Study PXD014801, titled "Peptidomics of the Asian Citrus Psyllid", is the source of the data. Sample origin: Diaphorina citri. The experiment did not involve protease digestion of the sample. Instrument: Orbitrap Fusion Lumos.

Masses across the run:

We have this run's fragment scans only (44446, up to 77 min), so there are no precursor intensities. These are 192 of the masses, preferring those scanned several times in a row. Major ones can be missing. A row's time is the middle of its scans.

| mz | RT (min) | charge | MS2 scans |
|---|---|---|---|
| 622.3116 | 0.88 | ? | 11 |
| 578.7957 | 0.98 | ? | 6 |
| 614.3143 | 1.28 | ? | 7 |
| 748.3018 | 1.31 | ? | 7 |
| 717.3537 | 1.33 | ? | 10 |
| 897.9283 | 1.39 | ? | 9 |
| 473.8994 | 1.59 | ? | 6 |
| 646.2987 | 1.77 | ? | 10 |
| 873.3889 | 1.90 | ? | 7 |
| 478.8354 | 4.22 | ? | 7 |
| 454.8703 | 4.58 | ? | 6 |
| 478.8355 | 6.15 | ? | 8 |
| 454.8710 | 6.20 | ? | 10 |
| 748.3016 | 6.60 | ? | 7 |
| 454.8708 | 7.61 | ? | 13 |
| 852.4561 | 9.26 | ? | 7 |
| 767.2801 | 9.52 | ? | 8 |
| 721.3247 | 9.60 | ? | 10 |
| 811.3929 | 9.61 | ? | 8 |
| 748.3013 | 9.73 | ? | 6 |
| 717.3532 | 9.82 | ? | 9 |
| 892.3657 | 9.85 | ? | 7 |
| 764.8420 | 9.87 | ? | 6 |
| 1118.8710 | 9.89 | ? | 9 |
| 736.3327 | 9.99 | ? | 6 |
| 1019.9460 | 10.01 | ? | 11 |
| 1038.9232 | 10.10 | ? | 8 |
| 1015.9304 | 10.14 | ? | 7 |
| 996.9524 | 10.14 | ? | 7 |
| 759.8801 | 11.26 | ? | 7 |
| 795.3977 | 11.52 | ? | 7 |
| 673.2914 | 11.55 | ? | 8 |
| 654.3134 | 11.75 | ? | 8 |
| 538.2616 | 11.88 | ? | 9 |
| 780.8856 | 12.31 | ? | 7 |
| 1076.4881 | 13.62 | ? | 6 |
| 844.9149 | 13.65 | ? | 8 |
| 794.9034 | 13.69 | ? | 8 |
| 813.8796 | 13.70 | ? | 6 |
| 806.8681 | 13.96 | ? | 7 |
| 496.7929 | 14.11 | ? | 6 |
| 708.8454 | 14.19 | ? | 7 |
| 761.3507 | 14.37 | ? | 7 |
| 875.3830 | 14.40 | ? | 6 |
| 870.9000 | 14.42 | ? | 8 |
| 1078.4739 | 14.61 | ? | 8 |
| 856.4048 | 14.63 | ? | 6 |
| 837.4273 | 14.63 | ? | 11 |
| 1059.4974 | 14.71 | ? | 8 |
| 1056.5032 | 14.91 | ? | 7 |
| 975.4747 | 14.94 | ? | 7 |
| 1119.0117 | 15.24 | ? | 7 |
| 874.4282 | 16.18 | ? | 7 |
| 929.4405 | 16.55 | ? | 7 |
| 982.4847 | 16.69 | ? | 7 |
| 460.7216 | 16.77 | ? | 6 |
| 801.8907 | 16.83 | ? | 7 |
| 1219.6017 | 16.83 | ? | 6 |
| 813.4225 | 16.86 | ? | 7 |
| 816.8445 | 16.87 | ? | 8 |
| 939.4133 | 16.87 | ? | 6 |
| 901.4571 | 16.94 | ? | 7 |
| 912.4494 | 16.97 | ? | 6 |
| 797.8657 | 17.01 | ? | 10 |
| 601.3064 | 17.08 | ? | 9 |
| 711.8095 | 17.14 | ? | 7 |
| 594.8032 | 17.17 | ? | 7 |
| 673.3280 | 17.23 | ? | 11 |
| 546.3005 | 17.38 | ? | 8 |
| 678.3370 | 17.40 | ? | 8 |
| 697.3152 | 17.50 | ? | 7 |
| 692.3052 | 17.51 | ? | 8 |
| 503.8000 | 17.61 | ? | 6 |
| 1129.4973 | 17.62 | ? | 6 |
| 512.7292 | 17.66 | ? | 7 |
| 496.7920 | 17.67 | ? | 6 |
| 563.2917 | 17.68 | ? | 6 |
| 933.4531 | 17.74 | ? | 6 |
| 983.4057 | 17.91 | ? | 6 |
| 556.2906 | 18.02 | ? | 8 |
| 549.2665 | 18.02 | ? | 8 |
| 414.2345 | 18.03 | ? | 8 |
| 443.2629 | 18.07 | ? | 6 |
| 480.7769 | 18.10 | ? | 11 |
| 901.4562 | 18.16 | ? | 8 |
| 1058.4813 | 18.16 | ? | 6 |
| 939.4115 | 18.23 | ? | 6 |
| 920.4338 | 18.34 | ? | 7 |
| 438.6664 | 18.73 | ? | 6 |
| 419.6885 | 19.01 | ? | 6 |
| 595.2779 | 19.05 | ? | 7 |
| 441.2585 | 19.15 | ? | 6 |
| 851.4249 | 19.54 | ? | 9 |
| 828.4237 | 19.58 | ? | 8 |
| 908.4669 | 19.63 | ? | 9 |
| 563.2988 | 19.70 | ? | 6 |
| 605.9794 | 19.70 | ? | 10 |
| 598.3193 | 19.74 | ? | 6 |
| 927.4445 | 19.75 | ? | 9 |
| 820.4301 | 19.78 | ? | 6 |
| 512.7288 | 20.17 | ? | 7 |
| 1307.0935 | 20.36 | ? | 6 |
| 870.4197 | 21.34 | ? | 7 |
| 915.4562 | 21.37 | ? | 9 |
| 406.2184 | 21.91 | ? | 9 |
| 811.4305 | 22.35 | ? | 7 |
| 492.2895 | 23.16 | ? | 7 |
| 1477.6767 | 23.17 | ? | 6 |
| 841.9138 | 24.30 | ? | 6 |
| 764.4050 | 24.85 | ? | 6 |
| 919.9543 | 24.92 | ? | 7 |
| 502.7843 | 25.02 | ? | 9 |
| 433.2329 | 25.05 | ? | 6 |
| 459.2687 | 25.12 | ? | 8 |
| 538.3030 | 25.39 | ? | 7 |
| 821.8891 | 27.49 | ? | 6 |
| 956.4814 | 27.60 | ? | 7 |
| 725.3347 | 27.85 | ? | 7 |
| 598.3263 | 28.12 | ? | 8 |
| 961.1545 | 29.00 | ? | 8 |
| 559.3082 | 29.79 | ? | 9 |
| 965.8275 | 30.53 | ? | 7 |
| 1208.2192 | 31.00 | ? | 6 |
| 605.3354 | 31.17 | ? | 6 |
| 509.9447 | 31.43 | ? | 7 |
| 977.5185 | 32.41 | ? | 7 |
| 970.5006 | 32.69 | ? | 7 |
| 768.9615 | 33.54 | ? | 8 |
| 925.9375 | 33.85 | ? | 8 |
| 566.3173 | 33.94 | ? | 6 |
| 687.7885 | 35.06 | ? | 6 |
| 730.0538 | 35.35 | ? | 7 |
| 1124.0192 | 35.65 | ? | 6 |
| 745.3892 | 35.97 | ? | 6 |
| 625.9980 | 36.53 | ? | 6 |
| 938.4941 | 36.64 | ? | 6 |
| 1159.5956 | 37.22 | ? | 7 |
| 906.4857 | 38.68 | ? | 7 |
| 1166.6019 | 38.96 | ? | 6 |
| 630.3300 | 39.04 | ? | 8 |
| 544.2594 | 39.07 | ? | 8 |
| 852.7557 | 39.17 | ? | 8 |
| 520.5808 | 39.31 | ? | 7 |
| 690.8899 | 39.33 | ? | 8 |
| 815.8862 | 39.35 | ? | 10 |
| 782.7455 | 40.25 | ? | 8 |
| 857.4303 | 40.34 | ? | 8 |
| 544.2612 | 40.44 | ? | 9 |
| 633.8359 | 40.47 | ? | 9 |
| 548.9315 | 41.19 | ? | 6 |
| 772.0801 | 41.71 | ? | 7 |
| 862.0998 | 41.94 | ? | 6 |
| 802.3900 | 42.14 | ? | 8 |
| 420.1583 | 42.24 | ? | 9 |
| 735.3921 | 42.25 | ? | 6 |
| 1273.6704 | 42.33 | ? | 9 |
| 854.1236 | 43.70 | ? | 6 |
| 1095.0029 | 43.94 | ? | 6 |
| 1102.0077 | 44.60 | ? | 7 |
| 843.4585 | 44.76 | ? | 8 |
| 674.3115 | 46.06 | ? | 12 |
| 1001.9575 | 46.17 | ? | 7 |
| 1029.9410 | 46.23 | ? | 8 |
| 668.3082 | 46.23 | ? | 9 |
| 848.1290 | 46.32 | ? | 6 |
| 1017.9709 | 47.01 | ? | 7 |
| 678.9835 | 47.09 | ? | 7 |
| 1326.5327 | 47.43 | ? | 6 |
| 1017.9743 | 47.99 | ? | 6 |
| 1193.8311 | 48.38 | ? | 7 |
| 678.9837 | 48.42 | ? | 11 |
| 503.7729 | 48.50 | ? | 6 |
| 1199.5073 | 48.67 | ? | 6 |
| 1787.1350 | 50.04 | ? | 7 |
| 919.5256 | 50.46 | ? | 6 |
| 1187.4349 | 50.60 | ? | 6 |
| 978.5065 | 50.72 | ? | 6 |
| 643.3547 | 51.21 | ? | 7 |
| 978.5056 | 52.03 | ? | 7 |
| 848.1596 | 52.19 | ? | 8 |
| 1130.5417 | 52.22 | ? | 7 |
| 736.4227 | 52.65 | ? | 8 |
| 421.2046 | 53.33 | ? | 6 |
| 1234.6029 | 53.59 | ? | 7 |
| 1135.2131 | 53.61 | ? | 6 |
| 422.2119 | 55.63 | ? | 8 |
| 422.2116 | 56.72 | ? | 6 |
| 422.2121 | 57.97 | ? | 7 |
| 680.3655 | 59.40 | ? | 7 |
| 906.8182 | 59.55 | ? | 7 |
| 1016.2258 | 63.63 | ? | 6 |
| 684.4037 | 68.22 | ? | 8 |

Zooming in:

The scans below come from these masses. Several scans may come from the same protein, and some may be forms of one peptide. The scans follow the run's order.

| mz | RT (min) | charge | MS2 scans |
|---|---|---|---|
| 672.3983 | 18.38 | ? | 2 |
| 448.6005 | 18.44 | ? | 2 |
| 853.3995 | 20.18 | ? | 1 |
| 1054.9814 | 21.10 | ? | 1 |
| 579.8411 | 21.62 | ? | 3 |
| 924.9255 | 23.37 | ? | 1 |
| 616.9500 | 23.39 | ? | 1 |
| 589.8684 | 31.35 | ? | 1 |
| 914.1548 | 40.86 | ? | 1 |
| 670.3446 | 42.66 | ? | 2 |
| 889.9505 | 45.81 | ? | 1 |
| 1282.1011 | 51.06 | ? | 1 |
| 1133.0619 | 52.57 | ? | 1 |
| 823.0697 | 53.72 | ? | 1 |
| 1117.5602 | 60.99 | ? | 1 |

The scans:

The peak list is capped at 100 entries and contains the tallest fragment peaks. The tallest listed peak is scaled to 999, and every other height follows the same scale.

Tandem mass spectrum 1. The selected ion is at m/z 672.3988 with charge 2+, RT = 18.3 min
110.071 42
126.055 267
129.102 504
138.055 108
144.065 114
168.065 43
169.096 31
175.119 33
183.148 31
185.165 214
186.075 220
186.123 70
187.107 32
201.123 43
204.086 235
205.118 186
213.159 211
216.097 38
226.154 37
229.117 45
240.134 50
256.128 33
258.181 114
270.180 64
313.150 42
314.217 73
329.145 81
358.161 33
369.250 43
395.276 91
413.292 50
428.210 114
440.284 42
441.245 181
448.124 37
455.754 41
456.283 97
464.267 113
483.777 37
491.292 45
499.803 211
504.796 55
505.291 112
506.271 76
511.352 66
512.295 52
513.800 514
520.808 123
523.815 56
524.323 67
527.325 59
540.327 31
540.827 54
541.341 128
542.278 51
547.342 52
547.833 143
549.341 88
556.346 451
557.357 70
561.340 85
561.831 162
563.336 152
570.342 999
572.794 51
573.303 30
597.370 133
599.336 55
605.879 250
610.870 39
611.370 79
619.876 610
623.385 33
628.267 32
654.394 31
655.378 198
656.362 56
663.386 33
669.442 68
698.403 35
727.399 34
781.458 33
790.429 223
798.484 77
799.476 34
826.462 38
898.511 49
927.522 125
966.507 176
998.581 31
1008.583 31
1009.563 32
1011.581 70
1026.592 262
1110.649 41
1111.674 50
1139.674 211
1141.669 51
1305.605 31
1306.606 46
Peak labels: b2-NH3 at 169.096, internal VL-CO at 185.165, b2 at 186.123, y2-H2O at 187.107, internal EV-CO at 201.123, y2 at 205.118, internal VL at 213.159, internal EV at 229.117, b3 at 314.217, internal EEV at 358.161, b4-H2O at 395.276, b4 at 413.292, b8-NH3++ at 455.754, b8++ at 464.267, b9-H2O++ at 504.796, b9-NH3++ at 505.291, b9++ at 513.800, b5-NH3 at 524.323, b5 at 541.341, b10-H2O++ at 561.340, b10-NH3++ at 561.831, b10++ at 570.342, y11-H2O++ at 599.336, b11-H2O++ at 610.870, b11-NH3++ at 611.370, b11++ at 619.876, p-H2O++ at 663.386, b6 at 669.442, b7-NH3 at 781.458, b7 at 798.484, b8 at 927.522, b9-H2O at 1008.583, b9-NH3 at 1009.563, b9 at 1026.592, a10 at 1111.674, b10 at 1139.674
Proposed peptide: KGKVQKEEVLVS [confident]
From: 40S ribosomal protein S14 (LOC103506688, Q0PXX5)

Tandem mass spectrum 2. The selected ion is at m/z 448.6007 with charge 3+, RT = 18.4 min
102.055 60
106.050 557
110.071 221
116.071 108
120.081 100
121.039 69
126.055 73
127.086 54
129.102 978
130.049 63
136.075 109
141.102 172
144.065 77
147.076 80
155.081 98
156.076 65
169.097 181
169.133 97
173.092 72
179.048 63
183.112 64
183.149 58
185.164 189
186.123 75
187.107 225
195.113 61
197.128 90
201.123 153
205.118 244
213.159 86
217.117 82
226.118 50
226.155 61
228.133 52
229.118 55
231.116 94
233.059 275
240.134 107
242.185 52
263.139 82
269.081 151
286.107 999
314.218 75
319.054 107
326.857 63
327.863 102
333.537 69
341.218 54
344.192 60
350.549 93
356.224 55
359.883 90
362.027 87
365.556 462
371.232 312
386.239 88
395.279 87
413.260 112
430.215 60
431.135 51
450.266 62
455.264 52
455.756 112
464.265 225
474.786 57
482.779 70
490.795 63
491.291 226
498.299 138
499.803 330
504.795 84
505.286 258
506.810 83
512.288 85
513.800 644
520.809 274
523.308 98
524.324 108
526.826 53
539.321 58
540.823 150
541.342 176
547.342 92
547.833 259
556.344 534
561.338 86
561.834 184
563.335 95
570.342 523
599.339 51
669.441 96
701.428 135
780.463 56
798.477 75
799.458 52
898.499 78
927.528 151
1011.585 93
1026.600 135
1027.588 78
Same neutral mass as scan 1, in a different charge state and at about the same time. Recurring here: scan 1's b6, b7, b8, b8++, b9, b9++, b10++ and y2.
Peak labels: Imm-E at 102.055, y1 at 106.050, b2-NH3 at 169.097, b2 at 186.123, y2-H2O at 187.107, y2 at 205.118, b3 at 314.218, b4-H2O at 395.279, b8-H2O++ at 455.264, b8-NH3++ at 455.756, b8++ at 464.265, b9-H2O++ at 504.795, b9-NH3++ at 505.286, b9++ at 513.800, b5-NH3 at 524.324, b5 at 541.342, b10-H2O++ at 561.338, b10-NH3++ at 561.834, b10++ at 570.342, y11-H2O++ at 599.339, b6 at 669.441, b7-H2O at 780.463, b7 at 798.477, b8 at 927.528, b9 at 1026.600
Proposed peptide: KGKVQKEEVLVS [confident]
From: 40S ribosomal protein S14 (LOC103506688, Q0PXX5)

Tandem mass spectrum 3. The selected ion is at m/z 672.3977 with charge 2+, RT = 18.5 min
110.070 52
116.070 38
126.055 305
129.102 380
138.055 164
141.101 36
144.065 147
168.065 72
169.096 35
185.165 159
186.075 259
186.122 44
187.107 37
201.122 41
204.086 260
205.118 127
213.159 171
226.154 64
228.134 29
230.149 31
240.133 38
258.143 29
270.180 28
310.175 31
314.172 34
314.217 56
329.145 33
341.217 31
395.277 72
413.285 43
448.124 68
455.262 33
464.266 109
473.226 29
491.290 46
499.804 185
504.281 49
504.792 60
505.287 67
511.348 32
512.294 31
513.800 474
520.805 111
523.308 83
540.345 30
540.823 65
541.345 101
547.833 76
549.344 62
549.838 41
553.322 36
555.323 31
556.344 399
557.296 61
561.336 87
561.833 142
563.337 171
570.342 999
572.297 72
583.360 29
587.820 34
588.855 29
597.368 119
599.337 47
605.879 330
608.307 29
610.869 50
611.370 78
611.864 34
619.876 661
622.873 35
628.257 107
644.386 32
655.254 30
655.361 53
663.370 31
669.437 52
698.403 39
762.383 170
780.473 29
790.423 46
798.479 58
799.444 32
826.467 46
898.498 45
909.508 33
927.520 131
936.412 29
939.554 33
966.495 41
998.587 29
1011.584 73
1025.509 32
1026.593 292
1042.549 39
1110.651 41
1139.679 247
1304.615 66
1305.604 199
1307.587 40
Same neutral mass as scan 2, in a different charge state and at about the same time. The peaks in common include scan 2's b6, b7, b8, b8++, b9, b9++, b10++ and y2.
Peak labels: b2-NH3 at 169.096, internal VL-CO at 185.165, b2 at 186.122, y2-H2O at 187.107, y2 at 205.118, internal VL at 213.159, internal VQ at 228.134, internal KE-CO at 230.149, internal KE-H2O at 240.133, internal KE at 258.143, b3 at 314.217, b4-H2O at 395.277, b4 at 413.285, b8-H2O++ at 455.262, b8++ at 464.266, b9-H2O++ at 504.792, b9-NH3++ at 505.287, b9++ at 513.800, b5 at 541.345, b10-H2O++ at 561.336, b10-NH3++ at 561.833, b10++ at 570.342, b11-H2O++ at 610.869, b11++ at 619.876, b6 at 669.437, b7-H2O at 780.473, b7 at 798.479, b8-H2O at 909.508, b8 at 927.520, b9 at 1026.593, b10 at 1139.679
Proposed peptide: KGKVQKEEVLVS [confident]
From: 40S ribosomal protein S14 (LOC103506688, Q0PXX5)

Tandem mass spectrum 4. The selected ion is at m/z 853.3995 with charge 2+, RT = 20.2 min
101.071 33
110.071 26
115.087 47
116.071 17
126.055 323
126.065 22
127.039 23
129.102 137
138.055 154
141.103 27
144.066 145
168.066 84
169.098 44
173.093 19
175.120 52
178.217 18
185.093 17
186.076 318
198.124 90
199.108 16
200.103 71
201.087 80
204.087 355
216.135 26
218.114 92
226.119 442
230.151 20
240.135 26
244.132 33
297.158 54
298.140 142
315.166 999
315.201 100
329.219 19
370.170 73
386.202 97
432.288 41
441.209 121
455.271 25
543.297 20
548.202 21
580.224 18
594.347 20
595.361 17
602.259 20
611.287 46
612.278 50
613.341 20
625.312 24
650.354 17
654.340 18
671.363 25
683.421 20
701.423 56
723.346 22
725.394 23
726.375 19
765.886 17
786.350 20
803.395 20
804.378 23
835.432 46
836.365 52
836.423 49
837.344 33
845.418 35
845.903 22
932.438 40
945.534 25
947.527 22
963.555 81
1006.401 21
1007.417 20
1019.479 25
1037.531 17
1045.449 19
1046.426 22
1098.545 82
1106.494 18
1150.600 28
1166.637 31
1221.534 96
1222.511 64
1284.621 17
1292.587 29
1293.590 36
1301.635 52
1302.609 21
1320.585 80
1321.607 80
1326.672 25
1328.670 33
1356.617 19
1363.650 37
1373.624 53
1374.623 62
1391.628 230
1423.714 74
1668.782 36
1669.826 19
Peak labels: Imm-Q at 101.071, b2-H2O at 198.124, b2-NH3 at 199.108, y2-H2O at 200.103, y2-NH3 at 201.087, b2 at 216.135, y2 at 218.114, y3-H2O at 297.158, y3-NH3 at 298.140, y3 at 315.166, b3 at 329.219, y4 at 386.202, b12-H2O++ at 602.259, b8-NH3 at 786.350, b8 at 803.395, b9 at 932.438, b10 at 1019.479, b11 at 1106.494, b12 at 1221.534, b13 at 1320.585, b14-H2O at 1373.624, b14-NH3 at 1374.623, b14 at 1391.628
Proposed peptide: SKLGDSSQESSDVAPQA [confident]
From: Uncharacterized protein LOC103523210 (LOC103523210, A0A1S3DR14)

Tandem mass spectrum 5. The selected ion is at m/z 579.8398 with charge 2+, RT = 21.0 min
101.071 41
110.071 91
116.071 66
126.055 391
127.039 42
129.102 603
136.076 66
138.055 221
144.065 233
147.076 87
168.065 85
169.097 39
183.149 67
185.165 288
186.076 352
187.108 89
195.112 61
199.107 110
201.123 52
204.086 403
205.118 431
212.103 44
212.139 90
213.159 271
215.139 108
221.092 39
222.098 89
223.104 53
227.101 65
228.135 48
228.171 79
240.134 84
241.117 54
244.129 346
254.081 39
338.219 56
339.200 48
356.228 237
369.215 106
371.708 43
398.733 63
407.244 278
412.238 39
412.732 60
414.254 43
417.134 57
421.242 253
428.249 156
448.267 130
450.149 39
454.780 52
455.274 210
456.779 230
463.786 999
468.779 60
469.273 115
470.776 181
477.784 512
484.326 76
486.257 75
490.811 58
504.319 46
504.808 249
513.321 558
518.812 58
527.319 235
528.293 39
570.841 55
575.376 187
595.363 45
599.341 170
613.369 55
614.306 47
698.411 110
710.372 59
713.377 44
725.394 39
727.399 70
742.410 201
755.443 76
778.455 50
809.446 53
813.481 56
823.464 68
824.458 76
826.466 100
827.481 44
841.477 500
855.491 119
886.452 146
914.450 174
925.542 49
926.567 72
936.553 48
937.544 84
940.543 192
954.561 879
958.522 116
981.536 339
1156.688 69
Against scan 2, the neutral mass is about 185.12 Da lighter. The peaks in common include scan 2's y2. Moved by the same mass, divided by the ion's charge: scan 2's b5 to 356.228 (b3 here), b6 to 484.326 (b4 here), b7 to 613.369 (b5 here), b8 to 742.410 (b6 here), b8++ to 371.708 (b6++ here).
Peak labels: Imm-Q at 101.071, y2-H2O at 187.108, y2 at 205.118, b2 at 228.171, b3-H2O at 338.219, b3-NH3 at 339.200, b3 at 356.228, b6++ at 371.708, b7-H2O++ at 412.238, b7-NH3++ at 412.732, b7++ at 421.242, b8-H2O++ at 468.779, b8-NH3++ at 469.273, b8++ at 477.784, b4 at 484.326, internal KEEV at 486.257, b9++ at 527.319, b5 at 613.369, b6 at 742.410, a7 at 813.481, b7-H2O at 823.464, b7-NH3 at 824.458, b7 at 841.477, a8 at 926.567, b8-H2O at 936.553, b8 at 954.561
Proposed peptide: KVQKEEVLVS [confident]
From: 40S ribosomal protein S14 (LOC103506688, Q0PXX5)

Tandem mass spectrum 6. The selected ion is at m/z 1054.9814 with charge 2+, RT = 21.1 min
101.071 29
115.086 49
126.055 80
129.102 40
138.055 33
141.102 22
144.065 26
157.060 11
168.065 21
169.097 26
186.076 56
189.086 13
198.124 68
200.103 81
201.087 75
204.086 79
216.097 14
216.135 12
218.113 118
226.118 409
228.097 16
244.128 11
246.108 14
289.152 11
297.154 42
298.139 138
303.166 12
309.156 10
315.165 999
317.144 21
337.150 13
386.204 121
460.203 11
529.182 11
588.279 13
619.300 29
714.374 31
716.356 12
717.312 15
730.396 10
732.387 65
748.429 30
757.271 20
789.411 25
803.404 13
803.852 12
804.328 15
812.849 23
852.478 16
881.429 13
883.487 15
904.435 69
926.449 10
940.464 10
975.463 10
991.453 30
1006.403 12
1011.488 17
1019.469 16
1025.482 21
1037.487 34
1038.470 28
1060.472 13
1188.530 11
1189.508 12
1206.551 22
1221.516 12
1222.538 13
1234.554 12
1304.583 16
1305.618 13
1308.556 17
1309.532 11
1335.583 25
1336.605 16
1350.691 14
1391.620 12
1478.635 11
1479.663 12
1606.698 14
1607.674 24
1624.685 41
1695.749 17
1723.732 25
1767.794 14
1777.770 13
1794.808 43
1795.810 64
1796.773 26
Relative to scan 4, the neutral mass is about 403.16 Da heavier. Shared peaks include that scan's y2, y3 and y4. Shifted by that mass: that scan's b2 to 619.300 (b7 here), b3 to 732.387 (b8 here), b8 to 1206.551 (b13 here), b9 to 1335.583 (b14 here), b12 to 1624.685 (b17 here).
Peak labels: Imm-Q at 101.071, internal AP-CO at 141.102, internal AP at 169.097, b2 at 189.086, internal PQ-CO at 198.124, y2-H2O at 200.103, y2-NH3 at 201.087, internal SQ at 216.097, internal SK at 216.135, y2 at 218.113, internal PQ at 226.118, b3-H2O at 228.097, b3 at 246.108, a4 at 289.152, y3-H2O at 297.154, y3-NH3 at 298.139, internal SSK at 303.166, y3 at 315.165, b4 at 317.144, y4 at 386.204, b7 at 619.300, b8-H2O at 714.374, b8 at 732.387, b9 at 789.411, b17-H2O++ at 803.852, b17-NH3++ at 804.328, b17++ at 812.849, b10 at 904.435, b11 at 991.453, b12-H2O at 1060.472, b13-H2O at 1188.530, b13 at 1206.551, b14 at 1335.583, b17-H2O at 1606.698, b17-NH3 at 1607.674, b17 at 1624.685, b18 at 1723.732, b19-NH3 at 1777.770, b19 at 1794.808, b19 M+1 at 1795.810
Proposed peptide: TSGASSKLGDSSQESSDVAPQA [confident]
From: Uncharacterized protein LOC103523210 (LOC103523210, A0A1S3DR14)

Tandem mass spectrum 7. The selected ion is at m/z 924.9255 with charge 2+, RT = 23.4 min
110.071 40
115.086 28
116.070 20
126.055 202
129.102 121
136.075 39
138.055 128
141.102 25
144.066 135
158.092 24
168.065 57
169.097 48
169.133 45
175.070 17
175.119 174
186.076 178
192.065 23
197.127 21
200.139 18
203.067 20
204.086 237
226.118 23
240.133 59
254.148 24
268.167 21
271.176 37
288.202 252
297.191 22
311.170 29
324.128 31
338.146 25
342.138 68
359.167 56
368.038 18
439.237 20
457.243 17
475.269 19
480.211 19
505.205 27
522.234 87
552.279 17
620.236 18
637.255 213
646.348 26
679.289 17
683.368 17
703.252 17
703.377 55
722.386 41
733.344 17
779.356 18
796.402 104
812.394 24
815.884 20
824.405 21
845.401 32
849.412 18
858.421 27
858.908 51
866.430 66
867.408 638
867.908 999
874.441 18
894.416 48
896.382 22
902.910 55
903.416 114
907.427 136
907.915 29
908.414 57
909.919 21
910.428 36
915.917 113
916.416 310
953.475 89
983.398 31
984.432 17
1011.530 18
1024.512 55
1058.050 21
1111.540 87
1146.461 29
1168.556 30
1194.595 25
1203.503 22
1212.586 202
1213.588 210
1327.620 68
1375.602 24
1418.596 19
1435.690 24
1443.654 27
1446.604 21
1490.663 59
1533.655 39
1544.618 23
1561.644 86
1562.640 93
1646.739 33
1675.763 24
Peak labels: Imm-Y at 136.075, y1-NH3 at 158.092, a2 at 175.070, y1 at 175.119, b2 at 203.067, y2-NH3 at 271.176, y2 at 288.202, b3-NH3 at 342.138, b3 at 359.167, y4-NH3 at 457.243, b4-NH3 at 505.205, b4 at 522.234, b5-NH3 at 620.236, b5 at 637.255, y6 at 646.348, b13-H2O++ at 679.289, y7 at 703.377, y8-NH3 at 849.412, y16-NH3++ at 858.908, y8 at 866.430, y16++ at 867.408, y16++ M+1 at 867.908, b8 at 896.382, p-H2O++ at 915.917, p-NH3++ at 916.416, y9 at 953.475, b9 at 983.398, y10 at 1024.512, y11 at 1111.540, b10 at 1146.461, y12-H2O at 1194.595, b11 at 1203.503, y12 at 1212.586, y12 M+1 at 1213.588, y13 at 1327.620, b13 at 1375.602, y14 at 1490.663, a15 at 1533.655, b15-NH3 at 1544.618, b15 at 1561.644, b15 M+1 at 1562.640
Proposed peptide: DSRYDTSASYGTAGELR [confident]
From: Uncharacterized protein LOC103523210 (LOC103523210, A0A1S3DR14)

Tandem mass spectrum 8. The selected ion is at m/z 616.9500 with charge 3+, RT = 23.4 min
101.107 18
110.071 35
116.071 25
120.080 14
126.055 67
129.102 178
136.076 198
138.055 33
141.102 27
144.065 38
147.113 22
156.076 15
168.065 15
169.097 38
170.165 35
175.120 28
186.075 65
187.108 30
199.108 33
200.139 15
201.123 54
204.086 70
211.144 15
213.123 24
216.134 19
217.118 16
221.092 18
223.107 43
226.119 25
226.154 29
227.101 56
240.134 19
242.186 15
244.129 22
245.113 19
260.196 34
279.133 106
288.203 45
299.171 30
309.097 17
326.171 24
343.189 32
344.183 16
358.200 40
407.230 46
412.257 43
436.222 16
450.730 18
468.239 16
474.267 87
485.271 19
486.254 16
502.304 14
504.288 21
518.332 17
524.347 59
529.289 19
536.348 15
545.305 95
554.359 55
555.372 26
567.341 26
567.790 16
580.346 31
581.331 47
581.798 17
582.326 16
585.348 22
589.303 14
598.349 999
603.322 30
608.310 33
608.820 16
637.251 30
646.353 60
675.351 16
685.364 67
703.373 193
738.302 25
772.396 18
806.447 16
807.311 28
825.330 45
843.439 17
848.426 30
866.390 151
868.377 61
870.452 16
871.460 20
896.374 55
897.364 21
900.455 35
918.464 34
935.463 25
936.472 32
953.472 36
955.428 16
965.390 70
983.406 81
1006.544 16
The same neutral mass as scan 7, at another charge and at about the same time. Recurring here: scan 7's b5, b8, b9, y1, y2, y6, y7 and y9.
Peak labels: Imm-Y at 136.076, y1 at 175.120, y2 at 288.203, y7-H2O++ at 343.189, y4 at 474.267, y5 at 545.305, b5 at 637.251, y6 at 646.353, y7-H2O at 685.364, y7 at 703.373, b6 at 738.302, b7 at 825.330, y8-H2O at 848.426, a8 at 868.377, b8 at 896.374, y9-H2O at 935.463, y9 at 953.472, b9-H2O at 965.390, b9 at 983.406
Proposed peptide: DSRYDTSASYGTAGELR [confident]
From: Uncharacterized protein LOC103523210 (LOC103523210, A0A1S3DR14)

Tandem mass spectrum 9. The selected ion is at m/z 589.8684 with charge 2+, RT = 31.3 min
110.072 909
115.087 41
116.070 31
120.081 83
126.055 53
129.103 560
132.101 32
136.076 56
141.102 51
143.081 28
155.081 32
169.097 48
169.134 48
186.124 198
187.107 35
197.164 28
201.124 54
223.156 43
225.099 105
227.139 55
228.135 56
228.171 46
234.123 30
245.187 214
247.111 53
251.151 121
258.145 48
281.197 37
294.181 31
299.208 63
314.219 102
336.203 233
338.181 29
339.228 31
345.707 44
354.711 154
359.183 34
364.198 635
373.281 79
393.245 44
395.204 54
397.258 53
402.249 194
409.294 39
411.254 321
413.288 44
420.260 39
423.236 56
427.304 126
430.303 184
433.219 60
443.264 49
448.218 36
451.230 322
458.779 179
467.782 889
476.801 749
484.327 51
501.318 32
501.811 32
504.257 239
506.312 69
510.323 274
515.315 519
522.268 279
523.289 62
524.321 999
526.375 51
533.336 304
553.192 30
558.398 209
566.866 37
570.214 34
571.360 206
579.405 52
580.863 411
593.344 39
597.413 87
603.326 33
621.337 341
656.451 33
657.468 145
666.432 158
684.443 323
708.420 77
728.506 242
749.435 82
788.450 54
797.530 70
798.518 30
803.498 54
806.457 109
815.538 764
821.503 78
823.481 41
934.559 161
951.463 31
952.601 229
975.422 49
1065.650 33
Peak labels: Imm-H at 110.072, y1 at 132.101, internal KG at 186.124, internal LH-CO at 223.156, internal HS at 225.099, b2 at 227.139, internal VK at 228.171, y2 at 245.187, internal LH at 251.151, internal SAV at 258.145, internal AVK at 299.208, internal KGK at 314.219, a3 at 336.203, internal LHS at 338.181, b3 at 364.198, y3 at 373.281, internal HSAV at 395.204, internal VKGK at 413.288, a4 at 423.236, internal KGKL at 427.304, y4 at 430.303, b4-H2O at 433.219, b4 at 451.230, b9-H2O++ at 458.779, b9++ at 467.782, y9++ at 476.801, b5-H2O at 504.257, b10-H2O++ at 515.315, b5 at 522.268, b10++ at 524.321, y5 at 558.398, p-H2O++ at 580.863, a6 at 593.344, b6-H2O at 603.326, b6 at 621.337, y6 at 657.468, y7 at 728.506, b7 at 749.435, b8-H2O at 788.450, y8-H2O at 797.530, y8-NH3 at 798.518, b8 at 806.457, y8 at 815.538, b9 at 934.559, y9 at 952.601
Proposed peptide: [Acetyl]-ALHSAVKGKLL [confident]
From: V-type proton ATPase subunit F (LOC103510477, A0A1S3D354)

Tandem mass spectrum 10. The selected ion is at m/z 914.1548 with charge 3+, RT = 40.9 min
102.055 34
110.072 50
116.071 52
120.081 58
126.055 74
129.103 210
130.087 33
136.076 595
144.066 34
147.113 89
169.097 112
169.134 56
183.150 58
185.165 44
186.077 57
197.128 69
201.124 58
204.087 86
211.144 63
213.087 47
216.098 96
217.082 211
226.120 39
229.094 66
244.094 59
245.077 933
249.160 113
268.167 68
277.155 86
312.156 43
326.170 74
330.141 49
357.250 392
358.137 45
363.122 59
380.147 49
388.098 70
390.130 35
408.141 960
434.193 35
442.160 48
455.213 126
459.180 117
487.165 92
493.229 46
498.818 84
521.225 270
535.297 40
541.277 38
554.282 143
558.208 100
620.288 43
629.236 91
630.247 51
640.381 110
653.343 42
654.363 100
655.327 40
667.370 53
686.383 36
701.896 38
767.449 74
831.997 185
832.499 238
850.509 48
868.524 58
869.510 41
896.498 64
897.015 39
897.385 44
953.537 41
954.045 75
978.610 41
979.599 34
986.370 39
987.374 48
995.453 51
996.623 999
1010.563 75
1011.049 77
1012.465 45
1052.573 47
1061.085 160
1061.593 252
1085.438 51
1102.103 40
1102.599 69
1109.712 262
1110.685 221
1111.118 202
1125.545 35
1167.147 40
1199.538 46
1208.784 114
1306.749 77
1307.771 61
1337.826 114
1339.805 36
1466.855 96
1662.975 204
Peak labels: Imm-E at 102.055, y1-H2O at 129.103, y1-NH3 at 130.087, Imm-Y at 136.076, y1 at 147.113, internal PV-CO at 169.134, internal IP-CO at 183.150, internal PV at 197.128, internal VT at 201.124, internal IP at 211.144, internal TN at 216.098, a2 at 217.082, internal NN at 229.094, internal NE at 244.094, b2 at 245.077, internal YI-CO at 249.160, internal YI at 277.155, internal EPV at 326.170, internal TNN at 330.141, y3 at 357.250, internal NNE at 358.137, a3 at 380.147, b3-H2O at 390.130, b3 at 408.141, internal EPVE at 455.213, a4 at 493.229, y9++ at 498.818, b4 at 521.225, internal PVEEV at 554.282, b5 at 620.288, internal PSTRVV at 640.381, internal PVEEVI at 667.370, y15++ at 831.997, y15++ M+1 at 832.499, y16++ at 896.498, y17++ at 953.537, y17++ M+1 at 954.045, y9-H2O at 978.610, y9-NH3 at 979.599, y9 at 996.623, y18++ at 1010.563, y19-NH3++ at 1052.573, y19++ at 1061.085, y19++ M+1 at 1061.593, y20-NH3++ at 1102.103, y20-NH3++ M+1 at 1102.599, y10 at 1109.712, y21++ at 1167.147, y11 at 1208.784, y12 at 1337.826, y13 at 1466.855, y15 at 1662.975
Proposed peptide: DEYIVTNNEPVEEVIPSTRVVPLK [confident]
From: LOW QUALITY PROTEIN: uncharacterized protein LOC103520694 (LOC103520694, A0A3Q0JK34)

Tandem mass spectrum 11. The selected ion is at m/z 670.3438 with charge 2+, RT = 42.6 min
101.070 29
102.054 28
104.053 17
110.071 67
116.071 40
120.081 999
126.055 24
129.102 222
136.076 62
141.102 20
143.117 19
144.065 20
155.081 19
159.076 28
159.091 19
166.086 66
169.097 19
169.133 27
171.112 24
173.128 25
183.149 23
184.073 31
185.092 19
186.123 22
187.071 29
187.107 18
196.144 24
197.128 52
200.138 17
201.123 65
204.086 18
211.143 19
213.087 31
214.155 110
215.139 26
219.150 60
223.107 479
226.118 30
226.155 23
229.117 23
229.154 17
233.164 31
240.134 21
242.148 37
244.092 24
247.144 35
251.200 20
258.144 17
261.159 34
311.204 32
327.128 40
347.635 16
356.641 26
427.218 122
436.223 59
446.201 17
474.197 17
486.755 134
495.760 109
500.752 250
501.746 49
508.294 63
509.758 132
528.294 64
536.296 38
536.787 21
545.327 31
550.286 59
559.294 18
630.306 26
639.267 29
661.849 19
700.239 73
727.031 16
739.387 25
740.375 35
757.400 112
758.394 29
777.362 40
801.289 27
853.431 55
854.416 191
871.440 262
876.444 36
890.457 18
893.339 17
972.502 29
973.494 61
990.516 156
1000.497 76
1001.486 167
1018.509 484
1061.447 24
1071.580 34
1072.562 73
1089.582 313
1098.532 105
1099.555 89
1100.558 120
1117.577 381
Peak labels: a1 at 101.070, Imm-F at 120.081, internal PD-CO at 185.092, internal PD at 213.087, a2 at 214.155, internal FV-CO at 219.150, y2 at 223.107, internal IF-CO at 233.164, b2 at 242.148, internal FV at 247.144, internal IF at 261.159, internal PDN at 327.128, b7-H2O++ at 427.218, b7++ at 436.223, internal PDNF at 474.197, b8-H2O++ at 500.752, b8++ at 509.758, b4-NH3 at 528.294, b4 at 545.327, b9-H2O++ at 550.286, b9++ at 559.294, b6-H2O at 739.387, b6-NH3 at 740.375, b6 at 757.400, y7-H2O at 777.362, b7-H2O at 853.431, b7-NH3 at 854.416, b7 at 871.440, a8 at 990.516, b8-H2O at 1000.497, b8-NH3 at 1001.486, b8 at 1018.509, a9 at 1089.582, y9 at 1098.532, b9-H2O at 1099.555, b9-NH3 at 1100.558, b9 at 1117.577
Proposed peptide: QIFRPDNFVFG [probable]
From: Tubulin beta chain (LOC103517423, A0A1S3DFH4)

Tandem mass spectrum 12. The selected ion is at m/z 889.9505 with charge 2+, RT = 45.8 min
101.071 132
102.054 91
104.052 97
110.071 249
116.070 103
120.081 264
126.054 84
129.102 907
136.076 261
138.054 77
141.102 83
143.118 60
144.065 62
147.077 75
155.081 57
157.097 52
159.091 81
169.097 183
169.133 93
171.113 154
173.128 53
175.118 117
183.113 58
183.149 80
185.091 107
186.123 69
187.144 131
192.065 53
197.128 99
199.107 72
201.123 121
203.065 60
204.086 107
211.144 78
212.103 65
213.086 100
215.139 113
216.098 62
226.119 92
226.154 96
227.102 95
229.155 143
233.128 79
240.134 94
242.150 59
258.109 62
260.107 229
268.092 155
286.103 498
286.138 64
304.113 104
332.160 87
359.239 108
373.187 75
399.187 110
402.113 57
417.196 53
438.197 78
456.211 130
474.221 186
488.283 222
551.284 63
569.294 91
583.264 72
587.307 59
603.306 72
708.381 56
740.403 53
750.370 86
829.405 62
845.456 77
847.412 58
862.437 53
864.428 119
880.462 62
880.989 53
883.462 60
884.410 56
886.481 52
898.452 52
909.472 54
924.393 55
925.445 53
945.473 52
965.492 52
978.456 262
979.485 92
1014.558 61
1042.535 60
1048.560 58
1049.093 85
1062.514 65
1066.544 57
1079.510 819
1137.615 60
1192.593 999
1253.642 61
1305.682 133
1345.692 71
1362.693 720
Peak labels: Imm-E at 102.054, Imm-F at 120.081, internal IG-CO at 143.118, internal IG at 171.113, y1 at 175.118, internal TI-CO at 187.144, internal TI-H2O at 197.128, b2 at 203.065, internal TI at 215.139, internal TN at 216.098, b3-H2O at 286.103, b3 at 304.113, y3 at 359.239, b4-H2O at 399.187, b4 at 417.196, b5-H2O at 456.211, b5 at 474.221, y4 at 488.283, b6-H2O at 569.294, b6 at 587.307, y5 at 603.306, y6 at 750.370, y7 at 864.428, b9-NH3 at 898.452, y8 at 978.456, y9 at 1079.510, y10 at 1192.593, y11 at 1305.682, y12-NH3 at 1345.692, y12 at 1362.693
Proposed peptide: DSTIGIITNNFDEALR [confident]
From: Zinc finger CCCH domain-containing protein 11A-like (LOC103506837, A0A1S3CWW9)

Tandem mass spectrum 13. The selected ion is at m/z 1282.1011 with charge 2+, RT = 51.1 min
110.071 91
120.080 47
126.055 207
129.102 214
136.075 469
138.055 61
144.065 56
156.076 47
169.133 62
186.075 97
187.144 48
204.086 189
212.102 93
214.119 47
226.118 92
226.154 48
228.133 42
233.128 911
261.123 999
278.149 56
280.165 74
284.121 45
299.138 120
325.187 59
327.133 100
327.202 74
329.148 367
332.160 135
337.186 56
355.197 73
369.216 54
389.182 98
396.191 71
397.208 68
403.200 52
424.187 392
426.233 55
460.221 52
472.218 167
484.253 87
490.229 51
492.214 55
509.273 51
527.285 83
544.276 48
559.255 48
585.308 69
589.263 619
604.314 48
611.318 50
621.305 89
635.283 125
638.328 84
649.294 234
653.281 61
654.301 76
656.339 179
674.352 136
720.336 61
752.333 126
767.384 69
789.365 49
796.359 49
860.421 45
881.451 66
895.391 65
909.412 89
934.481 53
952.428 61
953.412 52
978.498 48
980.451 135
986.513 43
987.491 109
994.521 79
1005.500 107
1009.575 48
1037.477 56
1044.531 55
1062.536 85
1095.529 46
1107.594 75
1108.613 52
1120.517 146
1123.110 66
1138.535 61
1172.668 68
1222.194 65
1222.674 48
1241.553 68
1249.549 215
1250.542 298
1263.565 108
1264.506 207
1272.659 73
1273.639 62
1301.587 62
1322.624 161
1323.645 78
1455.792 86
Peak labels: Imm-F at 120.080, Imm-Y at 136.075, b3-H2O at 212.102, internal AGP at 226.118, y2 at 329.148, internal PYA at 332.160, internal TGPV at 355.197, internal PYAG at 389.182, internal YPY at 424.187, b5 at 426.233, internal PYAGT at 490.229, y3 at 492.214, b6-H2O at 509.273, b6 at 527.285, y4 at 589.263, b7-H2O at 656.339, b7 at 674.352, y5 at 752.333, b9 at 934.481, b10-H2O at 987.491, b10 at 1005.500, b11-H2O at 1044.531, b11 at 1062.536, y10 at 1241.553, b13 at 1322.624
Proposed peptide: ATGPVTFPYAGPYPYAGTYPYYF [confident]
From: Uncharacterized protein LOC108253140 (LOC108253140, A0A1S4EIX4)

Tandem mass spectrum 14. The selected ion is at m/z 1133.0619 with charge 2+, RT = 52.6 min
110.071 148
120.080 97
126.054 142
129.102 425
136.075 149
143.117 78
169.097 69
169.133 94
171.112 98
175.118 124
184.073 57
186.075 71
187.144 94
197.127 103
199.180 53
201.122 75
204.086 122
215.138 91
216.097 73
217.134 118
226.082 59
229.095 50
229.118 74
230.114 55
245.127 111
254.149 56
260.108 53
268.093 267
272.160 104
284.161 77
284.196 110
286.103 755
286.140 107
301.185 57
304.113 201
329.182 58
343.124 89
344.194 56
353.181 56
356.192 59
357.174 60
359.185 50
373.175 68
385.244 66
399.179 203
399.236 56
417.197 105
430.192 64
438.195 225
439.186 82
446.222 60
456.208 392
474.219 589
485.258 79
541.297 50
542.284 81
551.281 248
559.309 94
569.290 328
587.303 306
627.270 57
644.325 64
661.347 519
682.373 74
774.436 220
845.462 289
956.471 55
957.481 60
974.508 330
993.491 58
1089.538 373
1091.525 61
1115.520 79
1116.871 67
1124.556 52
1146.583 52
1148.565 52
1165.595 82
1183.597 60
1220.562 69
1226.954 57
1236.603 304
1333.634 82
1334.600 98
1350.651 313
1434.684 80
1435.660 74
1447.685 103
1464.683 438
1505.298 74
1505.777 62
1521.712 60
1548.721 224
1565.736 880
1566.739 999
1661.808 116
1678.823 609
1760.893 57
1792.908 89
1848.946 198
Relative to scan 12, this peptide measures about 486.22 Da heavier. Shared peaks include that scan's b3, b4, b5 and b6. Moved by the same mass: scan 12's y1 to 661.347 (y5 here), y3 to 845.462 (y7 here), y4 to 974.508 (y8 here), y5 to 1089.538 (y9 here), y6 to 1236.603 (y10 here).
Peak labels: Imm-F at 120.080, internal IG-CO at 143.117, internal IG at 171.112, internal TI-CO at 187.144, internal TI-H2O at 197.127, internal TI at 215.138, internal TN at 216.097, internal NN at 229.095, y2-NH3 at 229.118, internal TIG-H2O at 254.149, internal MQ at 260.108, internal TIG at 272.160, internal IGI at 284.196, b3-H2O at 286.103, b3 at 304.113, internal ITN at 329.182, y3-H2O at 356.192, y3-NH3 at 357.174, internal TIGI at 385.244, b4 at 417.197, a5 at 446.222, b5-H2O at 456.208, b5 at 474.219, a6 at 559.309, b6-H2O at 569.290, b6 at 587.303, y5-NH3 at 644.325, y5 at 661.347, b7-H2O at 682.373, y6 at 774.436, y7 at 845.462, y8-NH3 at 957.481, y8 at 974.508, y9 at 1089.538, p-NH3++ at 1124.556, y10 at 1236.603, y11-NH3 at 1333.634, y11 at 1350.651, y12-NH3 at 1447.685, y12 at 1464.683, y13-NH3 at 1548.721, y13 at 1565.736, y13 M+1 at 1566.739, y14-NH3 at 1661.808, y14 at 1678.823, b16 at 1760.893, y16 at 1848.946
Proposed peptide: DSTIGIITNNFDEALRMQNI [confident]
From: Zinc finger CCCH domain-containing protein 11A-like (LOC103506837, A0A1S3CWW9)

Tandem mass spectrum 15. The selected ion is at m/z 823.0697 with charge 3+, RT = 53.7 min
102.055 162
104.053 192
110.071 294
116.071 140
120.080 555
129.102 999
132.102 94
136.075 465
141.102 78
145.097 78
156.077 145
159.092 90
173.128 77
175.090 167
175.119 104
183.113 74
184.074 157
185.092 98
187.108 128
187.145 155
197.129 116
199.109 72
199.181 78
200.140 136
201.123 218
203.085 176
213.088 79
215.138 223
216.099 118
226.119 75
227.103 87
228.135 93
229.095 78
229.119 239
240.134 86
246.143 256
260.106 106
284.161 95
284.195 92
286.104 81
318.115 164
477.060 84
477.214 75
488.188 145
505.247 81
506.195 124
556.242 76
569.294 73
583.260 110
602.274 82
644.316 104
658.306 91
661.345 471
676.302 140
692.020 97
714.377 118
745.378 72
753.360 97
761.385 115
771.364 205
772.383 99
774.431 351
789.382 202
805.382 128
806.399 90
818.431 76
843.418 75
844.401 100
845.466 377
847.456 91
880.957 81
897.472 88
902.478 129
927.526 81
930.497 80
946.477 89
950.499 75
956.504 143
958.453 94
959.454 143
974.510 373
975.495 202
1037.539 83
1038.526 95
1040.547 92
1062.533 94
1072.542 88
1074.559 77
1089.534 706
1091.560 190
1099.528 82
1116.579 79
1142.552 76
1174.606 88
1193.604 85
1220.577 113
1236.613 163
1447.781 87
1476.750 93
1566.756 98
Against scan 14, the neutral mass is about 202.08 Da heavier. The peaks in common include scan 14's y5, y6, y7, y8, y9 and y10. Shifted by that mass: scan 14's b3 to 506.195 (b5 here), b5 to 676.302 (b7 here), b6 to 789.382 (b8 here).
Peak labels: Imm-E at 102.055, Imm-M at 104.053, Imm-F at 120.080, y1 at 132.102, a2 at 175.090, b2 at 203.085, y2-H2O at 228.135, y2-NH3 at 229.119, y2 at 246.143, internal IGI at 284.195, b3 at 318.115, internal TNNF at 477.214, b5-H2O at 488.188, y4 at 505.247, b5 at 506.195, y5-NH3 at 644.316, y5 at 661.345, b7 at 676.302, a8 at 761.385, b8-H2O at 771.364, y6 at 774.431, b8 at 789.382, y7 at 845.466, b9 at 902.478, y8-H2O at 956.504, y8 at 974.510, y9 at 1089.534, b11-H2O at 1099.528, y10 at 1236.613
Proposed peptide: MADSTIGIITNNFDEALRMQNI [confident]
From: Zinc finger CCCH domain-containing protein 11A-like (LOC103506837, A0A1S3CWW9)

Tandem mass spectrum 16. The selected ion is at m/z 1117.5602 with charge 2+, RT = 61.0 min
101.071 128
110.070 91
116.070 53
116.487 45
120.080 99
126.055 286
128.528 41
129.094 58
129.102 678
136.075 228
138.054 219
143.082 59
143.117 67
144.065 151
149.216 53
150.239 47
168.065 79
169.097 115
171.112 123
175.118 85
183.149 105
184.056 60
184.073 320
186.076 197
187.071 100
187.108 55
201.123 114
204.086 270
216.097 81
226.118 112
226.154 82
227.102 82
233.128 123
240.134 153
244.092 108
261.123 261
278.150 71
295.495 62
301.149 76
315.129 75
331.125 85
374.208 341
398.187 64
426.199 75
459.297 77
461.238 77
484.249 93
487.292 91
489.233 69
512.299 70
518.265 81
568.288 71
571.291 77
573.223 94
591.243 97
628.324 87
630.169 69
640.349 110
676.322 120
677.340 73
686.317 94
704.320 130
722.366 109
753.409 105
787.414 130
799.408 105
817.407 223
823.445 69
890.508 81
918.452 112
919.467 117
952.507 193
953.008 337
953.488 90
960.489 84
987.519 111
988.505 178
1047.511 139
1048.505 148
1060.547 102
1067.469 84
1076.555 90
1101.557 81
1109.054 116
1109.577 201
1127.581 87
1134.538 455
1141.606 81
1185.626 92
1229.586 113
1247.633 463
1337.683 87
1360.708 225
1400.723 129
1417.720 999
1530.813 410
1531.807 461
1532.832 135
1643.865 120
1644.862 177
Peak labels: Imm-Q at 101.071, Imm-H at 110.070, Imm-F at 120.080, Imm-Y at 136.075, b2 at 187.071, a3 at 216.097, b3 at 244.092, b4 at 331.125, internal PYL at 374.208, internal SPYL at 461.238, y4 at 484.249, internal PYLI at 487.292, b6-H2O at 573.223, b6 at 591.243, y5 at 640.349, b7-H2O at 686.317, b7 at 704.320, y6 at 787.414, b8-H2O at 799.408, b8 at 817.407, y7 at 918.452, y16++ at 952.507, y16++ M+1 at 953.008, b10 at 987.519, y8 at 1047.511, y8 M+1 at 1048.505, p-NH3++ at 1109.054, y9 at 1134.538, y10-H2O at 1229.586, y10 at 1247.633, y11 at 1360.708, y12-NH3 at 1400.723, y12 at 1417.720, y13 at 1530.813, y13 M+1 at 1531.807, y14 at 1643.865, y14 M+1 at 1644.862
Proposed peptide: DAGSPYLIGLLSEMFRHSLQ [probable]
From: Protein spinster (LOC103520638, A0A3Q0JGF3)

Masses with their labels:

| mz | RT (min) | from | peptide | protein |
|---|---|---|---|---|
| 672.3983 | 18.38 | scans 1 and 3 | KGKVQKEEVLVS | 40S ribosomal protein S14 (Q0PXX5) |
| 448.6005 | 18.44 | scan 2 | KGKVQKEEVLVS | 40S ribosomal protein S14 (Q0PXX5) |
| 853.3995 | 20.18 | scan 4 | SKLGDSSQESSDVAPQA | Uncharacterized protein LOC103523210 (A0A1S3DR14) |
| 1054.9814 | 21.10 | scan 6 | TSGASSKLGDSSQESSDVAPQA | Uncharacterized protein LOC103523210 (A0A1S3DR14) |
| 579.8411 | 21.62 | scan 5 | KVQKEEVLVS | 40S ribosomal protein S14 (Q0PXX5) |
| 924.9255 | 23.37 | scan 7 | DSRYDTSASYGTAGELR | Uncharacterized protein LOC103523210 (A0A1S3DR14) |
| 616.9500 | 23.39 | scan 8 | DSRYDTSASYGTAGELR | Uncharacterized protein LOC103523210 (A0A1S3DR14) |
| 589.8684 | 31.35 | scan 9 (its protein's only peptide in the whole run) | [Acetyl]-ALHSAVKGKLL | V-type proton ATPase subunit F (A0A1S3D354) (rests on one peptide) |
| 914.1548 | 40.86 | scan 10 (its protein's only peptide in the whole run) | DEYIVTNNEPVEEVIPSTRVVPLK | LOW QUALITY PROTEIN: uncharacterized protein LOC103520694 (A0A3Q0JK34) (rests on one peptide) |
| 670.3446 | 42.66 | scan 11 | QIFRPDNFVFG | Tubulin beta chain (A0A1S3DFH4) |
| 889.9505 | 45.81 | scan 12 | DSTIGIITNNFDEALR | Zinc finger CCCH domain-containing protein 11A-like (A0A1S3CWW9) |
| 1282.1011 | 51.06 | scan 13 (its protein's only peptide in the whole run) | ATGPVTFPYAGPYPYAGTYPYYF | Uncharacterized protein LOC108253140 (A0A1S4EIX4) (rests on one peptide) |
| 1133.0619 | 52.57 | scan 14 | DSTIGIITNNFDEALRMQNI | Zinc finger CCCH domain-containing protein 11A-like (A0A1S3CWW9) |
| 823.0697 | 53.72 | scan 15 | MADSTIGIITNNFDEALRMQNI | Zinc finger CCCH domain-containing protein 11A-like (A0A1S3CWW9) |
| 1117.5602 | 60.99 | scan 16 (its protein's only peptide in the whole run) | DAGSPYLIGLLSEMFRHSLQ | Protein spinster (A0A3Q0JGF3) (rests on one peptide) |

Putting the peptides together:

- Scans 1, 2, 3 and 5: 2 peptides of 40S ribosomal protein S14 (LOC103506688, Q0PXX5). These scans cover residues 5-16 of its 151 residues.
- Scans 4, 6, 7 and 8: 3 peptides of Uncharacterized protein LOC103523210 (LOC103523210, A0A1S3DR14). These scans cover residues 45-83 of its 117 residues.
- Scans 12, 14 and 15: 3 peptides of Zinc finger CCCH domain-containing protein 11A-like (LOC103506837, A0A1S3CWW9). These scans cover residues 108-129 of its 129 residues.